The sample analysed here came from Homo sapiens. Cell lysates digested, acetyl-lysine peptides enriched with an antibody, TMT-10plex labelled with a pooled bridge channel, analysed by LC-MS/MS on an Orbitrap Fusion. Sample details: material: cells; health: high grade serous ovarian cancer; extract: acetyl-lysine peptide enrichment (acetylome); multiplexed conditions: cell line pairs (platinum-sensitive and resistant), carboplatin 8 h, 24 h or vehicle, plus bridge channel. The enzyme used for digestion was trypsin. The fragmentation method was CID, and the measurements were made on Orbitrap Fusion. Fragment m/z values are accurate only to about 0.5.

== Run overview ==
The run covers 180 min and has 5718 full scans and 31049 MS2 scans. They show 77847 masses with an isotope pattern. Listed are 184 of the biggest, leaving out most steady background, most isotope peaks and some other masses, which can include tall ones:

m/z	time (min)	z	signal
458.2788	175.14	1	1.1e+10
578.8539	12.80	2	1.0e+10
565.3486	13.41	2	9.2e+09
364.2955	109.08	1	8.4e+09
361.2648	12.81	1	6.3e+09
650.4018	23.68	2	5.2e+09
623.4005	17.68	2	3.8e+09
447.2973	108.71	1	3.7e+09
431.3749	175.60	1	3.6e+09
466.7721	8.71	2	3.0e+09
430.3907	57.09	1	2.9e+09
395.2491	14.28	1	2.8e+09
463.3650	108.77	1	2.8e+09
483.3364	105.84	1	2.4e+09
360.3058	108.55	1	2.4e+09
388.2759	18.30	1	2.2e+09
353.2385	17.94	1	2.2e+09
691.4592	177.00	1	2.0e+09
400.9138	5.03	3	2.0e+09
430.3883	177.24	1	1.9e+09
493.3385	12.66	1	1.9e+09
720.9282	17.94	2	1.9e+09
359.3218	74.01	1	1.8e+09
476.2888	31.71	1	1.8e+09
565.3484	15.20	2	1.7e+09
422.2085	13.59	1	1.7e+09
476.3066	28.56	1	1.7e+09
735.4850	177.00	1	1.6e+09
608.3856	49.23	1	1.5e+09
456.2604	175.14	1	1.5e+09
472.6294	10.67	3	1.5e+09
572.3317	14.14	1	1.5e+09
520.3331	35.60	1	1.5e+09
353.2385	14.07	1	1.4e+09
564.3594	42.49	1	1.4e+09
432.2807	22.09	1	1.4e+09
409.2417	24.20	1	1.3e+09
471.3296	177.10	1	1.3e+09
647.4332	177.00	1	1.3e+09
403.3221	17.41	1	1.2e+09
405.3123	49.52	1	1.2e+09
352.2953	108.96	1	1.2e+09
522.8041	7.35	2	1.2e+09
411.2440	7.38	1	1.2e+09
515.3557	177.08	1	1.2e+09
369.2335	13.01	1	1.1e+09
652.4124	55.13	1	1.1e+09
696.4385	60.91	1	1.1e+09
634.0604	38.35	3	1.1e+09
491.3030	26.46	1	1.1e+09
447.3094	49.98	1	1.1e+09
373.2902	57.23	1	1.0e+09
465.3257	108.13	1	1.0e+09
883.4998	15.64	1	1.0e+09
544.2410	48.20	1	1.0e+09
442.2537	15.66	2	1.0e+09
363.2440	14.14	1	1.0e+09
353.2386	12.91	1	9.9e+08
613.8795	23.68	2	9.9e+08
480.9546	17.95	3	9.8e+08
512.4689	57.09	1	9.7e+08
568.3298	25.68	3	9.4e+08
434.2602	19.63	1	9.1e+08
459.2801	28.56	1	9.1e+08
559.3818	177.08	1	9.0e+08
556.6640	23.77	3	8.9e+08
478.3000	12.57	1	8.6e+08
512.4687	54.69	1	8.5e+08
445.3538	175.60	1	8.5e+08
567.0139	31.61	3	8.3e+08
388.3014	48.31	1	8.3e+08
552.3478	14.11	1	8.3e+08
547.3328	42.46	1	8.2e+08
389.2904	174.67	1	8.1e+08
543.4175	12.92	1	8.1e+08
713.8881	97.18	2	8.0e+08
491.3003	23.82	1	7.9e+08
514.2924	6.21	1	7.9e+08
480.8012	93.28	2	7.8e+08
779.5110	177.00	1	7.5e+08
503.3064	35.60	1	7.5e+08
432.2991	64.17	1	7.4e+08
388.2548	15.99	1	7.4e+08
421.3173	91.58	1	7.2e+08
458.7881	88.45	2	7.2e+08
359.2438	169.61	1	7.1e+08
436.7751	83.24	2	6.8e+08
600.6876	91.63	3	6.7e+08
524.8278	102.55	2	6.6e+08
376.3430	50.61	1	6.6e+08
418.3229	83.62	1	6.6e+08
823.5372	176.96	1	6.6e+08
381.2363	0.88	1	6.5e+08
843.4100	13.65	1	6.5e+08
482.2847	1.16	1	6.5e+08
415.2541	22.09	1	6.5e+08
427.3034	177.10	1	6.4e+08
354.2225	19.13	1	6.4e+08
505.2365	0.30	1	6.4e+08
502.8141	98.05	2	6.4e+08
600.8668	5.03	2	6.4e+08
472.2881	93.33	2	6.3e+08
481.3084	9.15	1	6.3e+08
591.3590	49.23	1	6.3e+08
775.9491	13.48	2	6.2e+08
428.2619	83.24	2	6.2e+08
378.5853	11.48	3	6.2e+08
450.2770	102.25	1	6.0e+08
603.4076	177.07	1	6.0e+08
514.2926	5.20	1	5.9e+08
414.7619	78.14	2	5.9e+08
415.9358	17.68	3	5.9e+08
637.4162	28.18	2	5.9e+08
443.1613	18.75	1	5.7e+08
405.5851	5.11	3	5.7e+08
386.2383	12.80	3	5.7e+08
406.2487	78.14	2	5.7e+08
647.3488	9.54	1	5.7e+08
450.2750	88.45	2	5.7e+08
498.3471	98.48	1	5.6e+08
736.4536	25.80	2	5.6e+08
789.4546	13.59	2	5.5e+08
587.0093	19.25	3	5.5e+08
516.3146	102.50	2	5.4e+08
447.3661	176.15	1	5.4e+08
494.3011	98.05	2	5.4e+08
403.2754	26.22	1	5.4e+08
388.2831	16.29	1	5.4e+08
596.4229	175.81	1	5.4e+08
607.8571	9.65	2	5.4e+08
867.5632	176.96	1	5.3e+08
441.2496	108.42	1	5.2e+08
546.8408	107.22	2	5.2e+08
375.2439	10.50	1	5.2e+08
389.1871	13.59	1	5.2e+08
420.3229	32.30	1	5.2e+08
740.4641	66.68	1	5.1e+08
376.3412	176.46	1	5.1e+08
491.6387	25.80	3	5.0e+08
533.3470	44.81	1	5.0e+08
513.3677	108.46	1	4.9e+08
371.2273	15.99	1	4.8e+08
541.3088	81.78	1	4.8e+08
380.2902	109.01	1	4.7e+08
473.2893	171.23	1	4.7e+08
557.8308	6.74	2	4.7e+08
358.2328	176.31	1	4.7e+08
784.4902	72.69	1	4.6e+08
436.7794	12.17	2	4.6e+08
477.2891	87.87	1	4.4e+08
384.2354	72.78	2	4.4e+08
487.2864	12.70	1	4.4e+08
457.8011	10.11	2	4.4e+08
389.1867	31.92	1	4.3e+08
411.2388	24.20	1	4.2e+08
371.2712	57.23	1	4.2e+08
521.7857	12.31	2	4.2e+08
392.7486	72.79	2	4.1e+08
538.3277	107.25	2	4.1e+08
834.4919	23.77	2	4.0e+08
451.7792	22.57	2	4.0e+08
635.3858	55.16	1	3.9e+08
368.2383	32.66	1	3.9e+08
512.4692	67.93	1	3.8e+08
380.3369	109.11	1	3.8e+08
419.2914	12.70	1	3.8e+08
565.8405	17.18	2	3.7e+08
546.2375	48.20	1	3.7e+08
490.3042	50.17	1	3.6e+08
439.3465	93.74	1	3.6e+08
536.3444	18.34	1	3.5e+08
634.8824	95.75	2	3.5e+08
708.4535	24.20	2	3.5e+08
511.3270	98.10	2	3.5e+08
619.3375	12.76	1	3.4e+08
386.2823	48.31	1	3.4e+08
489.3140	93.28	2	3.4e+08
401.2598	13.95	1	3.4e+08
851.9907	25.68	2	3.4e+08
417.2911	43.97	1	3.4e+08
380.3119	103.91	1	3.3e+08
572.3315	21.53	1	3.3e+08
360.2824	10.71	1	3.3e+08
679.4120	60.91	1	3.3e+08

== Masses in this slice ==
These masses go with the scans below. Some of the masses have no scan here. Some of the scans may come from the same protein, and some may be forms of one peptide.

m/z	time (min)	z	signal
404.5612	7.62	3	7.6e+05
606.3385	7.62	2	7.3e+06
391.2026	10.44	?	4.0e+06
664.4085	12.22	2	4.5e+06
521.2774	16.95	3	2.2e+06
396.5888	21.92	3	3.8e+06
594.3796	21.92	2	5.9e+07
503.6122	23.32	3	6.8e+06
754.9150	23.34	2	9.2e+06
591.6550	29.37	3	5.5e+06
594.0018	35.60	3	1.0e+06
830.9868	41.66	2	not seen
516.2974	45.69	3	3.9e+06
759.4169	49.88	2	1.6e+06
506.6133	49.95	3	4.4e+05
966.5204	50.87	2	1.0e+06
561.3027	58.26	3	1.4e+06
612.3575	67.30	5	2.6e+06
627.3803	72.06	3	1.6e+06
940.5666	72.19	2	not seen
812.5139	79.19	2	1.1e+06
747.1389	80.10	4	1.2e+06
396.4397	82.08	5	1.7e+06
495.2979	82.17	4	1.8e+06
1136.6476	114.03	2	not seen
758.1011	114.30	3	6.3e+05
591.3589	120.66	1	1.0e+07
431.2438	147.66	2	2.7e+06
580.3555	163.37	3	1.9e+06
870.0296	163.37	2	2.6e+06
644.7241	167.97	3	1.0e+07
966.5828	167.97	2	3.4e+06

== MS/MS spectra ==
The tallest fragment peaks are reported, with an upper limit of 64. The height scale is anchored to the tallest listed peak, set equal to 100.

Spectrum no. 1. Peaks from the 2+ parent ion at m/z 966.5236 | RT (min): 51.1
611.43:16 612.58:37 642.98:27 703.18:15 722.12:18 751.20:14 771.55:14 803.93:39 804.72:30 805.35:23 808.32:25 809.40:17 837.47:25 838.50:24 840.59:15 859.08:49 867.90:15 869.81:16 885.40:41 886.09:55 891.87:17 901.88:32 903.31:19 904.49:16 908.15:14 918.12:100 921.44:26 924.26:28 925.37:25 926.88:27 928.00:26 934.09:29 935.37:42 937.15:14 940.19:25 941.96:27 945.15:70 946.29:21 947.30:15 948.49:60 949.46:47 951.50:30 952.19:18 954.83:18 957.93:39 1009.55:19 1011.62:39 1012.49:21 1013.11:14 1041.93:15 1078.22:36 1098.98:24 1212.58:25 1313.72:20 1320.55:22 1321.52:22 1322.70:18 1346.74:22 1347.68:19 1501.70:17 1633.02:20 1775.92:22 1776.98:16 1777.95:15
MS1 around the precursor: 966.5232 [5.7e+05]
Matched peaks: [(612.58, "y(5)+"), (837.47, "y(7)+"), (924.26, "y(8)+"), (1011.62, "y(9)+"), (751.20, "y(14)++"), (808.32, "b(6)+"), (921.44, "b(7)+"), (1320.55, "b(11)+"), (703.18, "b(5)-H2O+"), (903.31, "b(7)-H2O+"), (957.93, "p-H2O++"), (1012.49, "y(9)+ M+1"), (1321.52, "b(11)+ M+1")]
Ranked matches:
* [+229.1629]-AMSTTSISSPQPGK[+42.0106]LR, probable, 90%

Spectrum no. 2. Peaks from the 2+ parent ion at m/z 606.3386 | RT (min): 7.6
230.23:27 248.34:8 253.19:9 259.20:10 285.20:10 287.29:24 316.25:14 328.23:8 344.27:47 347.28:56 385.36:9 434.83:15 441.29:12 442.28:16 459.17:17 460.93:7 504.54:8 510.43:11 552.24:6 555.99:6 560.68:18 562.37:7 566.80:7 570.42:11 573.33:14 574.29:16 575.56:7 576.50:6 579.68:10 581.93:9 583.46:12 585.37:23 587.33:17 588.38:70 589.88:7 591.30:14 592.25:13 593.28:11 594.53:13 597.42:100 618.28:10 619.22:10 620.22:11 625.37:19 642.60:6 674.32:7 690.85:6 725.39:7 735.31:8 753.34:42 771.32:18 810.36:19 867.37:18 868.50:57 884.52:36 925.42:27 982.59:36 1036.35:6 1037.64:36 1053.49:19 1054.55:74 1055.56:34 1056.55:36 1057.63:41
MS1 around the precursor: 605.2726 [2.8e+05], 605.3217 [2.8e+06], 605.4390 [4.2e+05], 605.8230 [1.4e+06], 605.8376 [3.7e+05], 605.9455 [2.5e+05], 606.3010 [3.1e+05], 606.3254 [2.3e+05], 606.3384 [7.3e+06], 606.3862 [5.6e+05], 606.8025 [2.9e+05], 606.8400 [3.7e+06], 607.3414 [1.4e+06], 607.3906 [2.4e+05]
Matched peaks: [(459.17, "y(4)+"), (587.33, "y(5)+"), (674.32, "y(6)+"), (771.32, "y(7)+"), (868.50, "y(8)+"), (434.83, "y(8)++"), (925.42, "y(9)+"), (287.29, "b(1)+"), (344.27, "b(2)+"), (441.29, "b(3)+"), (625.37, "b(5)+"), (753.34, "b(6)+"), (810.36, "b(7)+"), (867.37, "b(8)+"), (1037.64, "b(9)+"), (328.23, "y(2)-NH3+"), (442.28, "y(4)-NH3+"), (735.31, "b(6)-H2O+"), (259.20, "a(1)+"), (316.25, "a(2)+"), (725.39, "a(6)+"), (510.43, "a(4)+ or b(9)-H2O++"), (597.42, "p-H2O++")]
Ranked matches:
* [+229.1629]-GGPPSQGGK[+42.0106]R, confident, 99%

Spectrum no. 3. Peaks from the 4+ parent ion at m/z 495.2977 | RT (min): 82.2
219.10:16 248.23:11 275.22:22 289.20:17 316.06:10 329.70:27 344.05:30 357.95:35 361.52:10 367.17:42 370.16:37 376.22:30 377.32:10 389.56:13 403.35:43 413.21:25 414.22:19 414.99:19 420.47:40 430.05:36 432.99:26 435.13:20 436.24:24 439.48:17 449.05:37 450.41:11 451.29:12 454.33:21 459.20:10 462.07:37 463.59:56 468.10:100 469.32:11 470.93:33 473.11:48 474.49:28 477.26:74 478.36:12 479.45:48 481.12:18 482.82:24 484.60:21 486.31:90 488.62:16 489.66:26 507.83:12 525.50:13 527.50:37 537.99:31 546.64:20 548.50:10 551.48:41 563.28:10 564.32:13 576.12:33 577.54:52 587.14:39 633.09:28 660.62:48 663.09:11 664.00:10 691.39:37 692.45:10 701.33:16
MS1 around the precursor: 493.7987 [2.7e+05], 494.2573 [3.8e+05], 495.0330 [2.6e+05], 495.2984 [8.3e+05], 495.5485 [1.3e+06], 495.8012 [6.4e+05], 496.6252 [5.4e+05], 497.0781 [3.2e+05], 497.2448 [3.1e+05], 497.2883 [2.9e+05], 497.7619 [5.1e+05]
Matched peaks: [(563.28, "y(4)+"), (691.39, "y(6)+"), (463.59, "y(8)++"), (633.09, "y(11)++"), (701.33, "y(12)++"), (468.10, "y(12)+++"), (367.17, "b(1)+"), (577.54, "b(3)+"), (289.20, "b(3)++"), (357.95, "b(4)++"), (470.93, "b(6)++"), (527.50, "b(7)++"), (436.24, "a(2)+"), (576.12, "b(8)++ or y(10)++"), (692.45, "y(6)+ M+1")]
Ranked matches:
* [+229.1629]-HPLHLLIPHGAFQIR, probable, 95%

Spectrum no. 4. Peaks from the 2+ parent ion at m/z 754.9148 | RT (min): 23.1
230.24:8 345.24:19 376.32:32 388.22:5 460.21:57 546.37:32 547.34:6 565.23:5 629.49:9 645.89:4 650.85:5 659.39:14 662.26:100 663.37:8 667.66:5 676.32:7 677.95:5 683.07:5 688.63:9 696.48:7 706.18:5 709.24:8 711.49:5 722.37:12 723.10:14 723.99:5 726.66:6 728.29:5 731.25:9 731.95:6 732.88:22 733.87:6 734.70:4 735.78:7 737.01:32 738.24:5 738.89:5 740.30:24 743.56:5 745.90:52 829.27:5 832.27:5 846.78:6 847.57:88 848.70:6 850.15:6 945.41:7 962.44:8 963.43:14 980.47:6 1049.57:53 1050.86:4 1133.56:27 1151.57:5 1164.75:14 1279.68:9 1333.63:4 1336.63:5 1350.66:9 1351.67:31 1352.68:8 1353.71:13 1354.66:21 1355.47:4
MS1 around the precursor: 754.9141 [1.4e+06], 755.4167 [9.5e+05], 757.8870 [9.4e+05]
Matched peaks: [(376.32, "y(1)+"), (546.37, "y(2)+"), (659.39, "y(3)+"), (847.57, "y(5)+"), (962.44, "y(6)+"), (1049.57, "y(7)+"), (1164.75, "y(8)+"), (345.24, "b(1)+"), (460.21, "b(2)+"), (662.26, "b(4)+"), (963.43, "b(7)+"), (1133.56, "b(8)+"), (743.56, "y(4)-NH3+"), (731.25, "b(5)-H2O+"), (832.27, "b(6)-H2O+"), (945.41, "b(7)-H2O+"), (745.90, "p-H2O++"), (663.37, "b(4)+ M+1"), (848.70, "y(5)+ M+1")]
Ranked matches:
* [+229.1629]-DDSDSTLK[+42.0106]K[+229.1629], confident, 99%

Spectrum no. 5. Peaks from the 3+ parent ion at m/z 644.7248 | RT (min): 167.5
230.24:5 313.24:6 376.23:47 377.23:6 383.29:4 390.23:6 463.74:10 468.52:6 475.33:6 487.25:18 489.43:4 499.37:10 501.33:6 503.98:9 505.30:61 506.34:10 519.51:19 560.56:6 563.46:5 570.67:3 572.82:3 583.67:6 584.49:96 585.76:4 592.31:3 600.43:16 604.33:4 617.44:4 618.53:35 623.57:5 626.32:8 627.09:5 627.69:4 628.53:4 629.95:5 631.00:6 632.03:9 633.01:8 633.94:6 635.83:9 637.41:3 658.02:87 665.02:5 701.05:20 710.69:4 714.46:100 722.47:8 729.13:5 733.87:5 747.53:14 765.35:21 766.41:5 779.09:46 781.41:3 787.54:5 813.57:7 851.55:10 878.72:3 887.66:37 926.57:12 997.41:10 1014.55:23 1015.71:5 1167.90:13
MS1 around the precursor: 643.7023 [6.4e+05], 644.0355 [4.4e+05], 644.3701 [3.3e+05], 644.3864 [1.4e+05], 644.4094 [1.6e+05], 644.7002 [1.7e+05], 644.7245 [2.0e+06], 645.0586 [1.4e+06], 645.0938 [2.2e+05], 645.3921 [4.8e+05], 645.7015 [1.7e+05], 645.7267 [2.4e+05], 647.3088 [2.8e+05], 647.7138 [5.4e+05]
Matched peaks: [(376.23, "y(1)+"), (505.30, "y(2)+"), (618.53, "y(3)+"), (765.35, "y(4)+"), (383.29, "y(4)++"), (503.98, "y(6)++"), (560.56, "y(7)++"), (813.57, "b(5)+"), (926.57, "b(6)+"), (463.74, "b(6)++"), (997.41, "b(7)+"), (499.37, "b(7)++"), (1167.90, "b(8)+"), (584.49, "b(8)++"), (658.02, "b(9)++"), (714.46, "b(10)++"), (779.09, "b(11)++"), (487.25, "y(2)-H2O+"), (600.43, "y(3)-H2O+"), (747.53, "y(4)-H2O+"), (377.23, "y(1)+ M+1"), (506.34, "y(2)+ M+1"), (766.41, "y(4)+ M+1")]
Ranked matches:
* [+229.1629]-LNNELLAK[+42.0106]FLEK[+229.1629], confident, 99%

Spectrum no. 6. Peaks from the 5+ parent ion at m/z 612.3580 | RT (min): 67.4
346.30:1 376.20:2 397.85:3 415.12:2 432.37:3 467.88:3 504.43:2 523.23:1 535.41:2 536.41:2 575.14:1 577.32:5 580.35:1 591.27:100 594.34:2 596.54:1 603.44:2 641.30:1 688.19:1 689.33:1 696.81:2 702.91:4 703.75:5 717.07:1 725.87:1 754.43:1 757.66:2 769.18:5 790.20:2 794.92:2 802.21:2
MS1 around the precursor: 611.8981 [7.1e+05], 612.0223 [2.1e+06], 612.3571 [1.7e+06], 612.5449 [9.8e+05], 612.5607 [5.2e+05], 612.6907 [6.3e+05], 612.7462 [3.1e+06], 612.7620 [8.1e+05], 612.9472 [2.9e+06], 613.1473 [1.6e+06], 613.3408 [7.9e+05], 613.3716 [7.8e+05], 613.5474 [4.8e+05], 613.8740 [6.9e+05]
Matched peaks: -
Ranked matches: no confident match

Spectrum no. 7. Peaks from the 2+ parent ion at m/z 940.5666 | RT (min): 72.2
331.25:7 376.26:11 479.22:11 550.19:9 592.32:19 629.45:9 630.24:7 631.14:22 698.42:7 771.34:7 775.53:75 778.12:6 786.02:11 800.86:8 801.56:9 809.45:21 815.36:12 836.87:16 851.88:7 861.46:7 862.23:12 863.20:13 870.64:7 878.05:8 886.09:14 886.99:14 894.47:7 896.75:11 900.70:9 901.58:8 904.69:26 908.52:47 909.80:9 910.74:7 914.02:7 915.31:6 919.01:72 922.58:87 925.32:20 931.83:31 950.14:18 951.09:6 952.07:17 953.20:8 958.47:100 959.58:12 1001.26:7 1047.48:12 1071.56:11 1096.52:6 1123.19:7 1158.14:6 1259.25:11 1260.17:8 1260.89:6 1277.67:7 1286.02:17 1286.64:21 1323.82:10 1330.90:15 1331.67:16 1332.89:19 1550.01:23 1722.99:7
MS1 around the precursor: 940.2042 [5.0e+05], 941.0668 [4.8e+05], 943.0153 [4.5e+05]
Matched peaks: [(376.26, "y(1)+"), (550.19, "y(3)+"), (861.46, "y(6)+"), (958.47, "y(7)+"), (1071.56, "y(8)+"), (698.42, "y(11)++"), (1550.01, "y(13)+"), (775.53, "y(13)++"), (331.25, "b(1)+"), (809.45, "b(6)+"), (922.58, "b(7)+"), (1330.90, "b(11)+"), (904.69, "b(7)-H2O+"), (894.47, "a(7)+"), (931.83, "p-H2O++"), (959.58, "y(7)+ M+1")]
Ranked matches:
* [+229.1629]-TPGPGK[+42.0106]LPPTLSSK[+229.1629], confident, 99%

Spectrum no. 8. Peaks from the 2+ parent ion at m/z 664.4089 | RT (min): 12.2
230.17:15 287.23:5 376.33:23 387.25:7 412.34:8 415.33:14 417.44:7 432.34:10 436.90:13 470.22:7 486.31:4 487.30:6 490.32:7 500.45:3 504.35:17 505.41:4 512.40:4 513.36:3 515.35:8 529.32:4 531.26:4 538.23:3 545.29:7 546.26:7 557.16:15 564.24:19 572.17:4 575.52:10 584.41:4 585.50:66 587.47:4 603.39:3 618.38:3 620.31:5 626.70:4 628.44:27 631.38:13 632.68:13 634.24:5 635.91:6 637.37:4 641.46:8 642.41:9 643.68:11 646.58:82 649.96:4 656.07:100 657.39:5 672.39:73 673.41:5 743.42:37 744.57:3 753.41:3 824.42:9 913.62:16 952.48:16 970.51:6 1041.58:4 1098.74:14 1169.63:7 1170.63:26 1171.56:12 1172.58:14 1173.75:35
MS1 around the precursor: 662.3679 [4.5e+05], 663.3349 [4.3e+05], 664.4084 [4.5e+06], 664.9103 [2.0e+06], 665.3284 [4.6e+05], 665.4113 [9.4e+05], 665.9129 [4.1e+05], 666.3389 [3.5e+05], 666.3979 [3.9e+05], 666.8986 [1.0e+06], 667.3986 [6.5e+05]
Matched peaks: [(376.33, "y(1)+"), (504.35, "y(2)+"), (575.52, "y(3)+"), (672.39, "y(4)+"), (743.42, "y(5)+"), (913.62, "y(6)+"), (1041.58, "y(7)+"), (287.23, "b(1)+"), (415.33, "b(2)+"), (585.50, "b(3)+"), (753.41, "b(5)+"), (824.42, "b(6)+"), (952.48, "b(7)+"), (486.31, "y(2)-H2O+"), (487.30, "y(2)-NH3+"), (387.25, "a(2)+"), (628.44, "a(4)+"), (505.41, "y(2)+ M+1"), (673.41, "y(4)+ M+1"), (744.57, "y(5)+ M+1")]
Ranked matches:
* [+229.1629]-GQK[+42.0106]APAQK[+229.1629], confident, 99%

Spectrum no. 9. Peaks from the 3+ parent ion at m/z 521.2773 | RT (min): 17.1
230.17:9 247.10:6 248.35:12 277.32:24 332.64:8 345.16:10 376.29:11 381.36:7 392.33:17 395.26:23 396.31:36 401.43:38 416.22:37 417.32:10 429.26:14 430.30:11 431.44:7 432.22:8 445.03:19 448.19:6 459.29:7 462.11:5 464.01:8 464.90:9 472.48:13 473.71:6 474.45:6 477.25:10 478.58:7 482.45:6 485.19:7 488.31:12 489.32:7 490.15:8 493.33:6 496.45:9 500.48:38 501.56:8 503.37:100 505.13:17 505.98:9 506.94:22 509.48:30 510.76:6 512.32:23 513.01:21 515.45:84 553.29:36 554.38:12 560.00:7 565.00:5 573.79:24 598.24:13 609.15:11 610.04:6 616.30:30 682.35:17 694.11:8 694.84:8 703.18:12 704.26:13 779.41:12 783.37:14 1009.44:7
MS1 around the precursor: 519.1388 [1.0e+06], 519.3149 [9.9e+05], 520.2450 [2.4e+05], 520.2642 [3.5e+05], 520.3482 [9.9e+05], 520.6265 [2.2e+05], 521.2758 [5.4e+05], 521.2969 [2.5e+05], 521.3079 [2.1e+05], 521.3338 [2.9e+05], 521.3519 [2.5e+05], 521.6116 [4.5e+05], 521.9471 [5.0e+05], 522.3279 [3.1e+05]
Matched peaks: [(553.29, "y(4)+"), (277.32, "y(4)++"), (682.35, "y(5)+"), (783.37, "y(6)+"), (392.33, "y(6)++"), (616.30, "b(4)+"), (779.41, "b(5)+"), (1009.44, "b(7)+"), (505.13, "b(7)++"), (694.84, "b(10)++"), (332.64, "y(5)-H2O++"), (464.90, "y(7)-H2O++"), (598.24, "b(4)-H2O+"), (381.36, "b(5)-H2O++"), (496.45, "b(7)-H2O++"), (345.16, "y(2)+ or b(1)+"), (416.22, "y(3)+ or b(2)+"), (573.79, "y(9)++ or b(8)++"), (609.15, "y(10)++ or b(9)++"), (554.38, "y(4)+ M+1")]
Ranked matches:
* [+229.1629]-DAVTYTEHAK[+42.0106]R, confident, 99%

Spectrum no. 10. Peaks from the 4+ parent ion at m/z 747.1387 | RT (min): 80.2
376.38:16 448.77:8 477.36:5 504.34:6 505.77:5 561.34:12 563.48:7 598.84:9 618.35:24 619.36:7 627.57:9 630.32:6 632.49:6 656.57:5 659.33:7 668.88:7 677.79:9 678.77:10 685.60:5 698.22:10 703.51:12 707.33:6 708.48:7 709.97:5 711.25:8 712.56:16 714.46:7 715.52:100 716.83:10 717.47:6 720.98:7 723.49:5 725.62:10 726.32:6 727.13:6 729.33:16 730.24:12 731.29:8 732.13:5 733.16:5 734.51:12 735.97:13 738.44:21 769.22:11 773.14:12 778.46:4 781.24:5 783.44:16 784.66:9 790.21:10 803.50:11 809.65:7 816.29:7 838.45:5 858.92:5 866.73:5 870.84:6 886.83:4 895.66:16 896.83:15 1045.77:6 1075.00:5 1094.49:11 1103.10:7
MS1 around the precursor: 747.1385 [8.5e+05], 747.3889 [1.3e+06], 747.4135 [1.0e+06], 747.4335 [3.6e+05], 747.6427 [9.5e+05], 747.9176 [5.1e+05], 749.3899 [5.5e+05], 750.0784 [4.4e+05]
Matched peaks: [(376.38, "y(1)+"), (504.34, "y(2)+"), (561.34, "y(3)+"), (618.35, "y(4)+"), (838.45, "y(6)+"), (659.33, "y(10)++"), (773.14, "y(12)++"), (816.29, "y(13)++"), (895.66, "y(15)++"), (783.44, "b(5)+"), (448.77, "b(6)++"), (477.36, "b(7)++"), (505.77, "b(8)++"), (598.84, "b(10)++"), (627.57, "b(11)++"), (677.79, "b(12)++"), (1103.10, "b(20)++"), (712.56, "b(13)-H2O++"), (1094.49, "b(20)-NH3++ or b(20)-H2O++"), (619.36, "y(4)+ M+1")]
Ranked matches:
* [+229.1629]-QIAAK[+42.0106]IGGDAGTSLNSNDYGYGGQK[+229.1629], confident, 99%

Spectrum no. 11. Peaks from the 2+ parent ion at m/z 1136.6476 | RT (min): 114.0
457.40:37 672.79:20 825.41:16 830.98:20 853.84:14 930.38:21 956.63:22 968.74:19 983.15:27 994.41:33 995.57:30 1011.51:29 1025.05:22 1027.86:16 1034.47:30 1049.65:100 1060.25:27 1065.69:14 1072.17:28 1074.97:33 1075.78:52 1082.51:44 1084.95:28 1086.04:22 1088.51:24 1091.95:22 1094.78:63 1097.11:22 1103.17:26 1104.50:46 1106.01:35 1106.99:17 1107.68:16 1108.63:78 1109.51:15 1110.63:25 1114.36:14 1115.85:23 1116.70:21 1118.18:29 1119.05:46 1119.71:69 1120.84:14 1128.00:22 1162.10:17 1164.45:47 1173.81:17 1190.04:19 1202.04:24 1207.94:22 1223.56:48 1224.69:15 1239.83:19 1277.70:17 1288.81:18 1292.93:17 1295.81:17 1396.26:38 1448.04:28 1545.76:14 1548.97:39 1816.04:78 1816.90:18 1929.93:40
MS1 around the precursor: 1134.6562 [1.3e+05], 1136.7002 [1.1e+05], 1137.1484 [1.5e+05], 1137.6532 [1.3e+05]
Matched peaks: [(1049.65, "y(9)+"), (1164.45, "y(10)+"), (1277.70, "y(11)+"), (1548.97, "y(14)+"), (1816.04, "y(16)+"), (1929.93, "y(17)+"), (457.40, "b(2)+"), (825.41, "b(5)+"), (1108.63, "b(8)+"), (1223.56, "b(9)+"), (956.63, "y(17)-H2O++"), (1109.51, "b(8)+ M+1"), (1224.69, "b(9)+ M+1"), (1816.90, "y(16)+ M+1")]
Ranked matches:
* [+229.1629]-LNPK[+42.0106]TGLIDYNQLALTAR, probable, 90%

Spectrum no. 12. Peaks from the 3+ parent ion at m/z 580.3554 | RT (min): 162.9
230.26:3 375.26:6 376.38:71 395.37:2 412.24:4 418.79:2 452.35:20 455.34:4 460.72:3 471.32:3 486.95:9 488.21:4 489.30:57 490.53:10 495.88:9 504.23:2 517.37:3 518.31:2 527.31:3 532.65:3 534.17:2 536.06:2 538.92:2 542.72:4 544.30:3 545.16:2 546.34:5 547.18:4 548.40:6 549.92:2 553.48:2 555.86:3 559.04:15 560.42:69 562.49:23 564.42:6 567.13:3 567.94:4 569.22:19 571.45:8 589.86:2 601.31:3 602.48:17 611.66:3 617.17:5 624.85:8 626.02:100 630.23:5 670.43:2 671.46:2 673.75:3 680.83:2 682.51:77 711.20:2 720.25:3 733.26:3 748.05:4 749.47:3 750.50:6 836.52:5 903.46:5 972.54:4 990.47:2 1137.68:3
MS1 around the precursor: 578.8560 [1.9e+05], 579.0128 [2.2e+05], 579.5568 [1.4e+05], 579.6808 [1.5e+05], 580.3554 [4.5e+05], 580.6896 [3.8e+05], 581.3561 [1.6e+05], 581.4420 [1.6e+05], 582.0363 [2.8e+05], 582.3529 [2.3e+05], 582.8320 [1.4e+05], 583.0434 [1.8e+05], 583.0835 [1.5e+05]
Matched peaks: [(376.38, "y(1)+"), (489.30, "y(2)+"), (602.48, "y(3)+"), (749.47, "y(4)+"), (375.26, "y(4)++"), (836.52, "y(5)+"), (418.79, "y(5)++"), (903.46, "b(5)+"), (452.35, "b(5)++"), (990.47, "b(6)+"), (495.88, "b(6)++"), (1137.68, "b(7)+"), (626.02, "b(8)++"), (682.51, "b(9)++"), (972.54, "b(6)-H2O+"), (486.95, "b(6)-H2O++"), (560.42, "b(7)-H2O++"), (569.22, "b(7)++ or b(3)-NH3+")]
Ranked matches:
* [+229.1629]-LQDFK[+42.0106]SFLLK[+229.1629], confident, 99%

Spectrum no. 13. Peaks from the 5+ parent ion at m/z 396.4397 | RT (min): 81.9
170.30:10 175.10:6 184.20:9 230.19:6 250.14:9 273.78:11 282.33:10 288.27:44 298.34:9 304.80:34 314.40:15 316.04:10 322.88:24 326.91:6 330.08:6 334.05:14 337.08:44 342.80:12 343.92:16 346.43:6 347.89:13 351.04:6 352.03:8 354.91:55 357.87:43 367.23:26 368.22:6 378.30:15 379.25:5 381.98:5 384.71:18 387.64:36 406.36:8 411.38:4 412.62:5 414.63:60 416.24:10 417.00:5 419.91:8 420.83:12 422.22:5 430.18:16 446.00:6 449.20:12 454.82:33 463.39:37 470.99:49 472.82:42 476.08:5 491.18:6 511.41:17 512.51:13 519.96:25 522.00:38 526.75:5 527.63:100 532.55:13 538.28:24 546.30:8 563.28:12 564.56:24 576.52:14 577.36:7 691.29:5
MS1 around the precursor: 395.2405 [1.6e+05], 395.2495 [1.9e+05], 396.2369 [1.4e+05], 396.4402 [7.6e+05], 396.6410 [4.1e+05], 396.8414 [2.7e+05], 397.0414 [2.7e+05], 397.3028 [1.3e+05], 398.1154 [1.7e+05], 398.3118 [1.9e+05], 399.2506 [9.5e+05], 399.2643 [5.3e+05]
Same neutral mass as scan 3, in a different charge state and at about the same time. Shared peaks include that scan's b(1)+, b(4)++, b(6)++, b(7)++, y(4)+, y(6)+ and y(8)++.
Matched peaks: [(175.10, "y(1)+"), (288.27, "y(2)+"), (416.24, "y(3)+"), (563.28, "y(4)+"), (282.33, "y(4)++"), (691.29, "y(6)+"), (463.39, "y(8)++"), (519.96, "y(9)++"), (576.52, "y(10)++"), (538.28, "y(14)+++"), (367.23, "b(1)+"), (184.20, "b(1)++"), (357.87, "b(4)++"), (470.99, "b(6)++"), (527.63, "b(7)++"), (430.18, "b(9)+++"), (449.20, "b(10)+++"), (472.82, "b(11)+++"), (522.00, "b(12)+++"), (564.56, "b(13)+++"), (546.30, "y(4)-NH3+"), (414.63, "y(7)++ or b(5)++"), (368.22, "b(1)+ M+1")]
Ranked matches:
* [+229.1629]-HPLHLLIPHGAFQIR, confident, 99%

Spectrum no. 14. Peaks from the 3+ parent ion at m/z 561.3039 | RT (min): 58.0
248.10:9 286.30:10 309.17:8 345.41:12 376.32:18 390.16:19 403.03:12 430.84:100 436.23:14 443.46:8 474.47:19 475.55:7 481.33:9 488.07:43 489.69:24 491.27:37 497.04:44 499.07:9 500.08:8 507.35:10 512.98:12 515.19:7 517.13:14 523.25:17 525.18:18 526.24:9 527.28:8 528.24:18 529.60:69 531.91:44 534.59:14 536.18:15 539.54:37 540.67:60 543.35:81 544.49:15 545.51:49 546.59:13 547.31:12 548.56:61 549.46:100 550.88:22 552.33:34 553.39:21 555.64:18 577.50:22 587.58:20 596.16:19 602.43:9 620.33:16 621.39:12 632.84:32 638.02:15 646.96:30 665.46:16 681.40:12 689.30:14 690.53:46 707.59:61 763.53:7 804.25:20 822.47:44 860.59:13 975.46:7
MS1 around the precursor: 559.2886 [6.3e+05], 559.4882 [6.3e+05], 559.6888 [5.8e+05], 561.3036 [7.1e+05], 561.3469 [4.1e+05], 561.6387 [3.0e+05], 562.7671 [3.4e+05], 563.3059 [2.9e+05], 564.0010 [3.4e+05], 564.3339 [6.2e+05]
Matched peaks: [(390.16, "y(3)+"), (491.27, "y(4)+"), (620.33, "y(5)+"), (707.59, "y(6)+"), (822.47, "y(7)+"), (497.04, "y(8)++"), (577.50, "b(3)+"), (860.59, "b(5)+"), (430.84, "b(5)++"), (531.91, "b(7)++"), (646.96, "b(9)++"), (286.30, "y(2)-NH3+"), (602.43, "y(5)-H2O+"), (587.58, "b(8)-H2O++"), (549.46, "a(3)+"), (690.53, "b(4)+ or b(10)++"), (555.64, "p-H2O+++")]
Ranked matches:
* [+229.1629]-SFLLK[+42.0106]DSETSQR, confident, 99%

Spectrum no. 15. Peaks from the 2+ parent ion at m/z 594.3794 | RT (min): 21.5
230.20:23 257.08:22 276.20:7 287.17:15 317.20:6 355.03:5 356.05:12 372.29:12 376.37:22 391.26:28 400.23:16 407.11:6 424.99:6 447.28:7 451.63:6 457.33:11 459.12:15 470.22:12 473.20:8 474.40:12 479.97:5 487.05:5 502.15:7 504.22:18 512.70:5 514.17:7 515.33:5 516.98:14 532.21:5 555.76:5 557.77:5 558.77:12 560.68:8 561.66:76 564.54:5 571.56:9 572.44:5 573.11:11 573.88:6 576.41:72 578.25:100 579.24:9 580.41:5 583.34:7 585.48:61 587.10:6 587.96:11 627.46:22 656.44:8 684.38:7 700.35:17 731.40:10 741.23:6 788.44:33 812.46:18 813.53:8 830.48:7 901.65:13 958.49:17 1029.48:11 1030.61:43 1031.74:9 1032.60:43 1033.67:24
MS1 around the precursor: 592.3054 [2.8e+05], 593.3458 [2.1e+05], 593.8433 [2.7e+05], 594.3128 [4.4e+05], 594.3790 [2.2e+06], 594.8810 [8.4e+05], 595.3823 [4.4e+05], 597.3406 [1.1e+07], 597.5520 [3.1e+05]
Matched peaks: [(376.37, "y(1)+"), (447.28, "y(2)+"), (504.22, "y(3)+"), (561.66, "y(4)+"), (731.40, "y(5)+"), (788.44, "y(6)+"), (901.65, "y(7)+"), (287.17, "b(1)+"), (400.23, "b(2)+"), (457.33, "b(3)+"), (627.46, "b(4)+"), (684.38, "b(5)+"), (741.23, "b(6)+"), (812.46, "b(7)+"), (372.29, "a(2)+"), (656.44, "a(5)+"), (585.48, "p-H2O++"), (813.53, "b(7)+ M+1")]
Ranked matches:
* [+229.1629]-GLGK[+42.0106]GGAK[+229.1629], confident, 99%

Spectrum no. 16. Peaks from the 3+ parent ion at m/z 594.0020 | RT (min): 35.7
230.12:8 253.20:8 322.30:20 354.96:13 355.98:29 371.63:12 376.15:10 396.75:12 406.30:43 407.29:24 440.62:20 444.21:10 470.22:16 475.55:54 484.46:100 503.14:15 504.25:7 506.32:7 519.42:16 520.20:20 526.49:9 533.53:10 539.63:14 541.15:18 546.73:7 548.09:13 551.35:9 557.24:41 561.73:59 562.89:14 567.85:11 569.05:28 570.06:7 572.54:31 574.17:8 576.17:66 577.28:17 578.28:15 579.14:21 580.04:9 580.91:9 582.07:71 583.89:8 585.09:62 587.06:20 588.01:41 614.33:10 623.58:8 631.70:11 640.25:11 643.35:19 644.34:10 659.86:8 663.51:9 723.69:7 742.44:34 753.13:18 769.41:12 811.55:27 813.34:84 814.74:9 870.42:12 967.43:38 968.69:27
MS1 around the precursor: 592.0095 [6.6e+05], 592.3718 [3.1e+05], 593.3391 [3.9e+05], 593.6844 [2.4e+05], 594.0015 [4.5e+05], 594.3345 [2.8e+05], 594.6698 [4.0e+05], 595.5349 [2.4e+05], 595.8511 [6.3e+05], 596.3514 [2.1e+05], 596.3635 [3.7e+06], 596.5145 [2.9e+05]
Matched peaks: [(470.22, "y(4)+"), (640.25, "y(5)+"), (769.41, "y(6)+"), (870.42, "y(7)+"), (967.43, "y(8)+"), (484.46, "y(8)++"), (583.89, "y(10)++"), (444.21, "b(2)+"), (557.24, "b(3)+"), (614.33, "b(4)+"), (742.44, "b(5)+"), (813.34, "b(6)+"), (506.32, "b(8)++"), (753.13, "b(12)++"), (659.86, "y(12)-H2O++"), (561.73, "b(9)-H2O++"), (588.01, "p-H2O+++")]
Ranked matches:
* [+229.1629]-ITIGQAPTEK[+42.0106]GHTR, confident, 99%

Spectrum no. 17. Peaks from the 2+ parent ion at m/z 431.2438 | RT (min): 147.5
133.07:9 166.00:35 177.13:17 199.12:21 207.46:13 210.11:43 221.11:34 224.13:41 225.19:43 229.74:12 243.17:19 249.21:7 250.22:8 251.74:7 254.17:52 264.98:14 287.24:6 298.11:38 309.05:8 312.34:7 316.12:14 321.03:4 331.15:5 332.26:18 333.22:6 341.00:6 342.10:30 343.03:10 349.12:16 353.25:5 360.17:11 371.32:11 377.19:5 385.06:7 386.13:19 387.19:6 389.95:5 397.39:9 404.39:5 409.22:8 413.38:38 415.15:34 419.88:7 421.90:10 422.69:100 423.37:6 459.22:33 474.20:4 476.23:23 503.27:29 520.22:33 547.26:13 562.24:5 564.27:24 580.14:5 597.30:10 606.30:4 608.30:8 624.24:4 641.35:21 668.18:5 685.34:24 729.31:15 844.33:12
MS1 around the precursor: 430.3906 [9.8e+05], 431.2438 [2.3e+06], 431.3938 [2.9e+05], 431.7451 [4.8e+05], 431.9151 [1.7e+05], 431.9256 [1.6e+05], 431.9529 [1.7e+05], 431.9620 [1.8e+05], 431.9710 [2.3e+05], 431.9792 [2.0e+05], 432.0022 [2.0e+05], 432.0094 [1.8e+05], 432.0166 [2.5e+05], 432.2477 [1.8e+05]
Matched peaks: -
Ranked matches: no peptide assigned

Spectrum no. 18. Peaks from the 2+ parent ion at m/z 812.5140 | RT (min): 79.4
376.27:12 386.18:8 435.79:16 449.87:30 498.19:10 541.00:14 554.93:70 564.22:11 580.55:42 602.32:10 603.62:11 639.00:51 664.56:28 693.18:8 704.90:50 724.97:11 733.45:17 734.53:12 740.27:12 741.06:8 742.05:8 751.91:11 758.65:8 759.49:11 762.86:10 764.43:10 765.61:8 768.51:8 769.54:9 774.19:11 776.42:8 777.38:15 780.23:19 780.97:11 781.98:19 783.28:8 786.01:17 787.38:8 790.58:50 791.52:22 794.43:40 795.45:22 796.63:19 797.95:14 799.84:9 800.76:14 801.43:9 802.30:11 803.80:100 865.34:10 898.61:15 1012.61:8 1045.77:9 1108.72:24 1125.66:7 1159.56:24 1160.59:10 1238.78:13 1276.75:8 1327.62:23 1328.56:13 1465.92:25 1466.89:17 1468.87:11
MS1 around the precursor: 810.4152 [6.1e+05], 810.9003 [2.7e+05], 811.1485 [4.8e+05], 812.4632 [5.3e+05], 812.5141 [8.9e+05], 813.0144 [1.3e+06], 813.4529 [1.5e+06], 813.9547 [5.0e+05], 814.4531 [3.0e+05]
Matched peaks: [(376.27, "y(1)+"), (564.22, "y(3)+"), (865.34, "y(6)+"), (1012.61, "y(7)+"), (1125.66, "y(8)+"), (1238.78, "y(9)+"), (386.18, "b(1)+"), (759.49, "b(4)+"), (1108.72, "y(8)-NH3+"), (803.80, "p-H2O++")]
Ranked matches:
* [+229.1629]-RLIFSTITSK[+229.1629], confident, 99%

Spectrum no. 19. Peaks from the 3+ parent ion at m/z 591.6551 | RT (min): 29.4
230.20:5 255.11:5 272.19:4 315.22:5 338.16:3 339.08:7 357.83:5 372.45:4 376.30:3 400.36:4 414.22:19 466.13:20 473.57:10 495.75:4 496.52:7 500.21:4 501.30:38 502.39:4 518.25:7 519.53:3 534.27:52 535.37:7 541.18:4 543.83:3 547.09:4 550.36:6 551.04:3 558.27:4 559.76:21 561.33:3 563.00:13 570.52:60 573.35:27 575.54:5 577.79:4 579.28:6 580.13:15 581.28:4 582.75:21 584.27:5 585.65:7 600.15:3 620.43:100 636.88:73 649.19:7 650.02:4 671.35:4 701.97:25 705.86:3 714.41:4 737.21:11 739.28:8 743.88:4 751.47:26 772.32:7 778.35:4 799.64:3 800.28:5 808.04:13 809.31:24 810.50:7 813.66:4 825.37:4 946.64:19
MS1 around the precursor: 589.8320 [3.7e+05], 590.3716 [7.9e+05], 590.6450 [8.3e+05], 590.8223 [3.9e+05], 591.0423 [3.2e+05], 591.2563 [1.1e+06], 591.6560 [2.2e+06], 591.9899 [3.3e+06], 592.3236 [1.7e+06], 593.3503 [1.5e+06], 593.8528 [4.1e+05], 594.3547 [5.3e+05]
Matched peaks: [(272.19, "y(2)+"), (534.27, "y(4)+"), (649.19, "y(5)+"), (778.35, "y(6)+"), (946.64, "y(8)+"), (473.57, "y(8)++"), (636.88, "y(10)++"), (737.21, "y(12)++"), (501.30, "b(3)+"), (671.35, "b(4)+"), (563.00, "b(8)++"), (620.43, "b(9)++"), (751.47, "b(11)++"), (414.22, "b(5)++ or b(9)+++"), (502.39, "b(3)+ M+1"), (535.37, "y(4)+ M+1"), (650.02, "y(5)+ M+1")]
Ranked matches:
* [+229.1629]-AAEK[+42.0106]RPAEDYVPR, confident, 99%

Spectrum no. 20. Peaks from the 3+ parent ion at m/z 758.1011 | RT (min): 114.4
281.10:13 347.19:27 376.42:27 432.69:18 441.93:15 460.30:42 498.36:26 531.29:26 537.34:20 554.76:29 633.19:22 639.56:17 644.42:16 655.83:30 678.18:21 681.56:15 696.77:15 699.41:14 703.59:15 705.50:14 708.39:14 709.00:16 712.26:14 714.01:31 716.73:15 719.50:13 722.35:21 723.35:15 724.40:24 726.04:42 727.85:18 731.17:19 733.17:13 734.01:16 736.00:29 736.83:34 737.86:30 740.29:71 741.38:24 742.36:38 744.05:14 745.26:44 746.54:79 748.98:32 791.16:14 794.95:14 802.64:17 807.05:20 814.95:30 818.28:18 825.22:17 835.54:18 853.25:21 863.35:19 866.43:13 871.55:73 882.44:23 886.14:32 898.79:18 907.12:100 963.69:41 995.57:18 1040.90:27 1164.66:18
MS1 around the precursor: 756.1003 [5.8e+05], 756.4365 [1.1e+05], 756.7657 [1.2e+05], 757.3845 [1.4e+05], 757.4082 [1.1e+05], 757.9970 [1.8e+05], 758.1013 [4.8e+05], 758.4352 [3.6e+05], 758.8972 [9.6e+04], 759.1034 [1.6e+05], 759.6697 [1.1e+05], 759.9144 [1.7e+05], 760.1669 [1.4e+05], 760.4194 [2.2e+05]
Matched peaks: [(347.19, "y(3)+"), (460.30, "y(4)+"), (531.29, "y(5)+"), (644.42, "y(6)+"), (1164.66, "y(10)+"), (639.56, "y(11)++"), (882.44, "b(6)+"), (441.93, "b(6)++"), (995.57, "b(7)+"), (498.36, "b(7)++"), (814.95, "b(12)++"), (871.55, "b(13)++"), (907.12, "b(14)++"), (963.69, "b(15)++"), (537.34, "b(3)-NH3+"), (724.40, "b(4)+ or y(13)++")]
Ranked matches:
* [+229.1629]-LNPK[+42.0106]TGLIDYNQLALTAR, confident, 99%

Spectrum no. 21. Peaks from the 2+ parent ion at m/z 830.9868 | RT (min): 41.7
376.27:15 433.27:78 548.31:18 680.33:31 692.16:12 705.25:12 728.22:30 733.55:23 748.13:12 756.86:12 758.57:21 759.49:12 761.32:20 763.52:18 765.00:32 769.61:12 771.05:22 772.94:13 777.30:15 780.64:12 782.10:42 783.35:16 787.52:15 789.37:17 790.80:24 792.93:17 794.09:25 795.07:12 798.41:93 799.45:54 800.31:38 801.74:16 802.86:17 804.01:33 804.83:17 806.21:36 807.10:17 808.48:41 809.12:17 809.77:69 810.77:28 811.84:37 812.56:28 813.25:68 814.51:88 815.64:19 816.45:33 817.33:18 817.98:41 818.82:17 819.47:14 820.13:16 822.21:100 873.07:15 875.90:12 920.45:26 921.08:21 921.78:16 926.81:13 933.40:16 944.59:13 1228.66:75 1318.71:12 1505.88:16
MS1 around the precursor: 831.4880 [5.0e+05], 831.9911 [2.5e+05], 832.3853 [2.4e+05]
Matched peaks: [(376.27, "y(1)+"), (433.27, "y(2)+"), (548.31, "y(3)+"), (761.32, "y(5)+"), (933.40, "y(7)+"), (1318.71, "y(10)+"), (728.22, "b(4)+"), (1228.66, "b(9)+"), (822.21, "p-H2O++")]
Ranked matches:
* [+229.1629]-LNTK[+42.0106]ATNVDGK[+229.1629], confident, 99%

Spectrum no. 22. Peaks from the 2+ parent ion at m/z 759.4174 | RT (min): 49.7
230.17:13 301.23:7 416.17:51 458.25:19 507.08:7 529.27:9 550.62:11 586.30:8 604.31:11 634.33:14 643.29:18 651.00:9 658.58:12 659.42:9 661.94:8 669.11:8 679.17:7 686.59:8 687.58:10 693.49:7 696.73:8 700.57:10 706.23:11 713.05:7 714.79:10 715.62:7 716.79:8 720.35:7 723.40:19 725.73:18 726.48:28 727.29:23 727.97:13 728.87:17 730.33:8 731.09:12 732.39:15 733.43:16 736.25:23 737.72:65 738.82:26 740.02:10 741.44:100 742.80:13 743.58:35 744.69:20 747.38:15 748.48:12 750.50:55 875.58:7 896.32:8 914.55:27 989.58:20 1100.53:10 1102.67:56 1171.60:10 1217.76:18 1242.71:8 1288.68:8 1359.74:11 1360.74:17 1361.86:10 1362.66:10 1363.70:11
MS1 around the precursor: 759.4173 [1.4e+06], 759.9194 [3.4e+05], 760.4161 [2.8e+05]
Matched peaks: [(604.31, "y(5)+"), (875.58, "y(7)+"), (989.58, "y(8)+"), (1102.67, "y(9)+"), (1217.76, "y(10)+"), (301.23, "b(1)+"), (416.17, "b(2)+"), (529.27, "b(3)+"), (643.29, "b(4)+"), (914.55, "b(6)+"), (1100.53, "b(7)+"), (1171.60, "b(8)+"), (1242.71, "b(9)+"), (726.48, "b(5)-H2O+"), (896.32, "b(6)-H2O+"), (586.30, "y(5)-H2O+ or b(8)++"), (750.50, "p-H2O++")]
Ranked matches:
* [+229.1629]-ADINTK[+42.0106]WAATR, confident, 99%

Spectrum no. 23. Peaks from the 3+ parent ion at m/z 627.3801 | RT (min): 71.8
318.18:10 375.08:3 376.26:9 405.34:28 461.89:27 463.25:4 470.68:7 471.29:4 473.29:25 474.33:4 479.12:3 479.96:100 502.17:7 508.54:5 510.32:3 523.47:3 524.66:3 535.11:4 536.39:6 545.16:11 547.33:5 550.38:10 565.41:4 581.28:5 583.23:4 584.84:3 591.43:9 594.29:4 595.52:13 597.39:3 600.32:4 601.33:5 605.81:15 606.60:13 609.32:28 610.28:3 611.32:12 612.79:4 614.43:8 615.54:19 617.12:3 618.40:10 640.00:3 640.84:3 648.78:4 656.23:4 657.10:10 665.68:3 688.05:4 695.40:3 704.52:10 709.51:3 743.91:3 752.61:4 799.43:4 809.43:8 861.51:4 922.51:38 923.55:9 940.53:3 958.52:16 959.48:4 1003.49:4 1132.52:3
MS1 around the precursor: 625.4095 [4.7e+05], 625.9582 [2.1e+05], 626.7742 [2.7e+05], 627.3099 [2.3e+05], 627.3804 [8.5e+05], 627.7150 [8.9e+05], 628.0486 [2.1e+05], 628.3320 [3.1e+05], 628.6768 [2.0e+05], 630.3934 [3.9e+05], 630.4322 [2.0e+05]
The same neutral mass as scan 7, in a different charge state and at about the same time. Shared peaks include scan 7's b(6)+, b(7)+, y(1)+, y(3)+, y(6)+ and y(7)+.
Matched peaks: [(376.26, "y(1)+"), (463.25, "y(2)+"), (550.38, "y(3)+"), (861.51, "y(6)+"), (958.52, "y(7)+"), (479.96, "y(7)++"), (536.39, "y(8)++"), (809.43, "b(6)+"), (405.34, "b(6)++"), (922.51, "b(7)+"), (461.89, "b(7)++"), (510.32, "b(8)++"), (609.32, "b(10)++"), (709.51, "b(12)++"), (940.53, "y(7)-H2O+"), (657.10, "b(11)-H2O++"), (611.32, "a(5)+"), (923.55, "b(7)+ M+1"), (959.48, "y(7)+ M+1")]
Ranked matches:
* [+229.1629]-TPGPGK[+42.0106]LPPTLSSK[+229.1629], confident, 99%

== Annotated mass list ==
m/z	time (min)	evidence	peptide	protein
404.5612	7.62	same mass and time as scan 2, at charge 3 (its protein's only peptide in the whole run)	[+229.1629]-GGPPSQGGK[+42.0106]R	RRS1 (rests on one peptide)
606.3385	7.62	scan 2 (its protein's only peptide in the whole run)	[+229.1629]-GGPPSQGGK[+42.0106]R	RRS1 (rests on one peptide)
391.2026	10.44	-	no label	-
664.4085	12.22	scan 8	[+229.1629]-GQK[+42.0106]APAQK[+229.1629]	RPL14
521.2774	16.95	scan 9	[+229.1629]-DAVTYTEHAK[+42.0106]R	H4C1
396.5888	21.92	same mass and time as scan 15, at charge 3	[+229.1629]-GLGK[+42.0106]GGAK[+229.1629]	H4C1 (or a close relative)
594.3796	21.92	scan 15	[+229.1629]-GLGK[+42.0106]GGAK[+229.1629]	H4C1 (or a close relative)
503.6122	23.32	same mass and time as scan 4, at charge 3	[+229.1629]-DDSDSTLK[+42.0106]K[+229.1629]	SYMPK
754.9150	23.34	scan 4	[+229.1629]-DDSDSTLK[+42.0106]K[+229.1629]	SYMPK
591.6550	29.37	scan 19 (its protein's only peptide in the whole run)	[+229.1629]-AAEK[+42.0106]RPAEDYVPR	TCEAL3 (or a close relative) (rests on one peptide)
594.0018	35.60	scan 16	[+229.1629]-ITIGQAPTEK[+42.0106]GHTR	MTHFD1
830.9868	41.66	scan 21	[+229.1629]-LNTK[+42.0106]ATNVDGK[+229.1629]	KAT6A
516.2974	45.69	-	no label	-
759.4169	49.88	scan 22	[+229.1629]-ADINTK[+42.0106]WAATR	RPL14
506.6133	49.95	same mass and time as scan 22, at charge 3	[+229.1629]-ADINTK[+42.0106]WAATR	RPL14
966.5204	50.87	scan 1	[+229.1629]-AMSTTSISSPQPGK[+42.0106]LR	DBNL
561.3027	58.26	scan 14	[+229.1629]-SFLLK[+42.0106]DSETSQR	SHMT2
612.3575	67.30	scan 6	no label	-
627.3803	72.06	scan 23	[+229.1629]-TPGPGK[+42.0106]LPPTLSSK[+229.1629]	SLC4A1AP
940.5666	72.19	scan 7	[+229.1629]-TPGPGK[+42.0106]LPPTLSSK[+229.1629]	SLC4A1AP
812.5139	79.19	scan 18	[+229.1629]-RLIFSTITSK[+229.1629]	PSMC4
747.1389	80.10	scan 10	[+229.1629]-QIAAK[+42.0106]IGGDAGTSLNSNDYGYGGQK[+229.1629]	FUBP1
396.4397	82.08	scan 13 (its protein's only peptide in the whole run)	[+229.1629]-HPLHLLIPHGAFQIR	RLIG1 (rests on one peptide)
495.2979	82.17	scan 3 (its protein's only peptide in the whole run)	[+229.1629]-HPLHLLIPHGAFQIR	RLIG1 (rests on one peptide)
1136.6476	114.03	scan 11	[+229.1629]-LNPK[+42.0106]TGLIDYNQLALTAR	SHMT2
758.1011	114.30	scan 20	[+229.1629]-LNPK[+42.0106]TGLIDYNQLALTAR	SHMT2
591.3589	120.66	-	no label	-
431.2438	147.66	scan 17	no label	-
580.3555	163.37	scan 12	[+229.1629]-LQDFK[+42.0106]SFLLK[+229.1629]	SHMT2
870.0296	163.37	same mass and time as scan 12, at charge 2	[+229.1629]-LQDFK[+42.0106]SFLLK[+229.1629]	SHMT2
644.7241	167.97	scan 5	[+229.1629]-LNNELLAK[+42.0106]FLEK[+229.1629]	SERPINA1 of Bos taurus, a contaminant
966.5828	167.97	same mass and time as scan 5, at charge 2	[+229.1629]-LNNELLAK[+42.0106]FLEK[+229.1629]	SERPINA1 of Bos taurus, a contaminant

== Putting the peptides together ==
- Scans 8 and 22: 2 peptides of Large ribosomal subunit protein eL14 (RPL14, P50914). These scans cover residues 80-90 and 197-204 of its 215 residues.
- Scans 9 and 15: 2 peptides of Histone H4 (H4C1, P62805). These scans cover residues 10-17 and 69-79 of its 103 residues. 1 of the peptides could also come from a close relative.
- Scans 11, 12, 14 and 20: 3 peptides of Serine hydroxymethyltransferase, mitochondrial (SHMT2, P34897). These scans cover residues 197-214 and 465-481 of its 504 residues.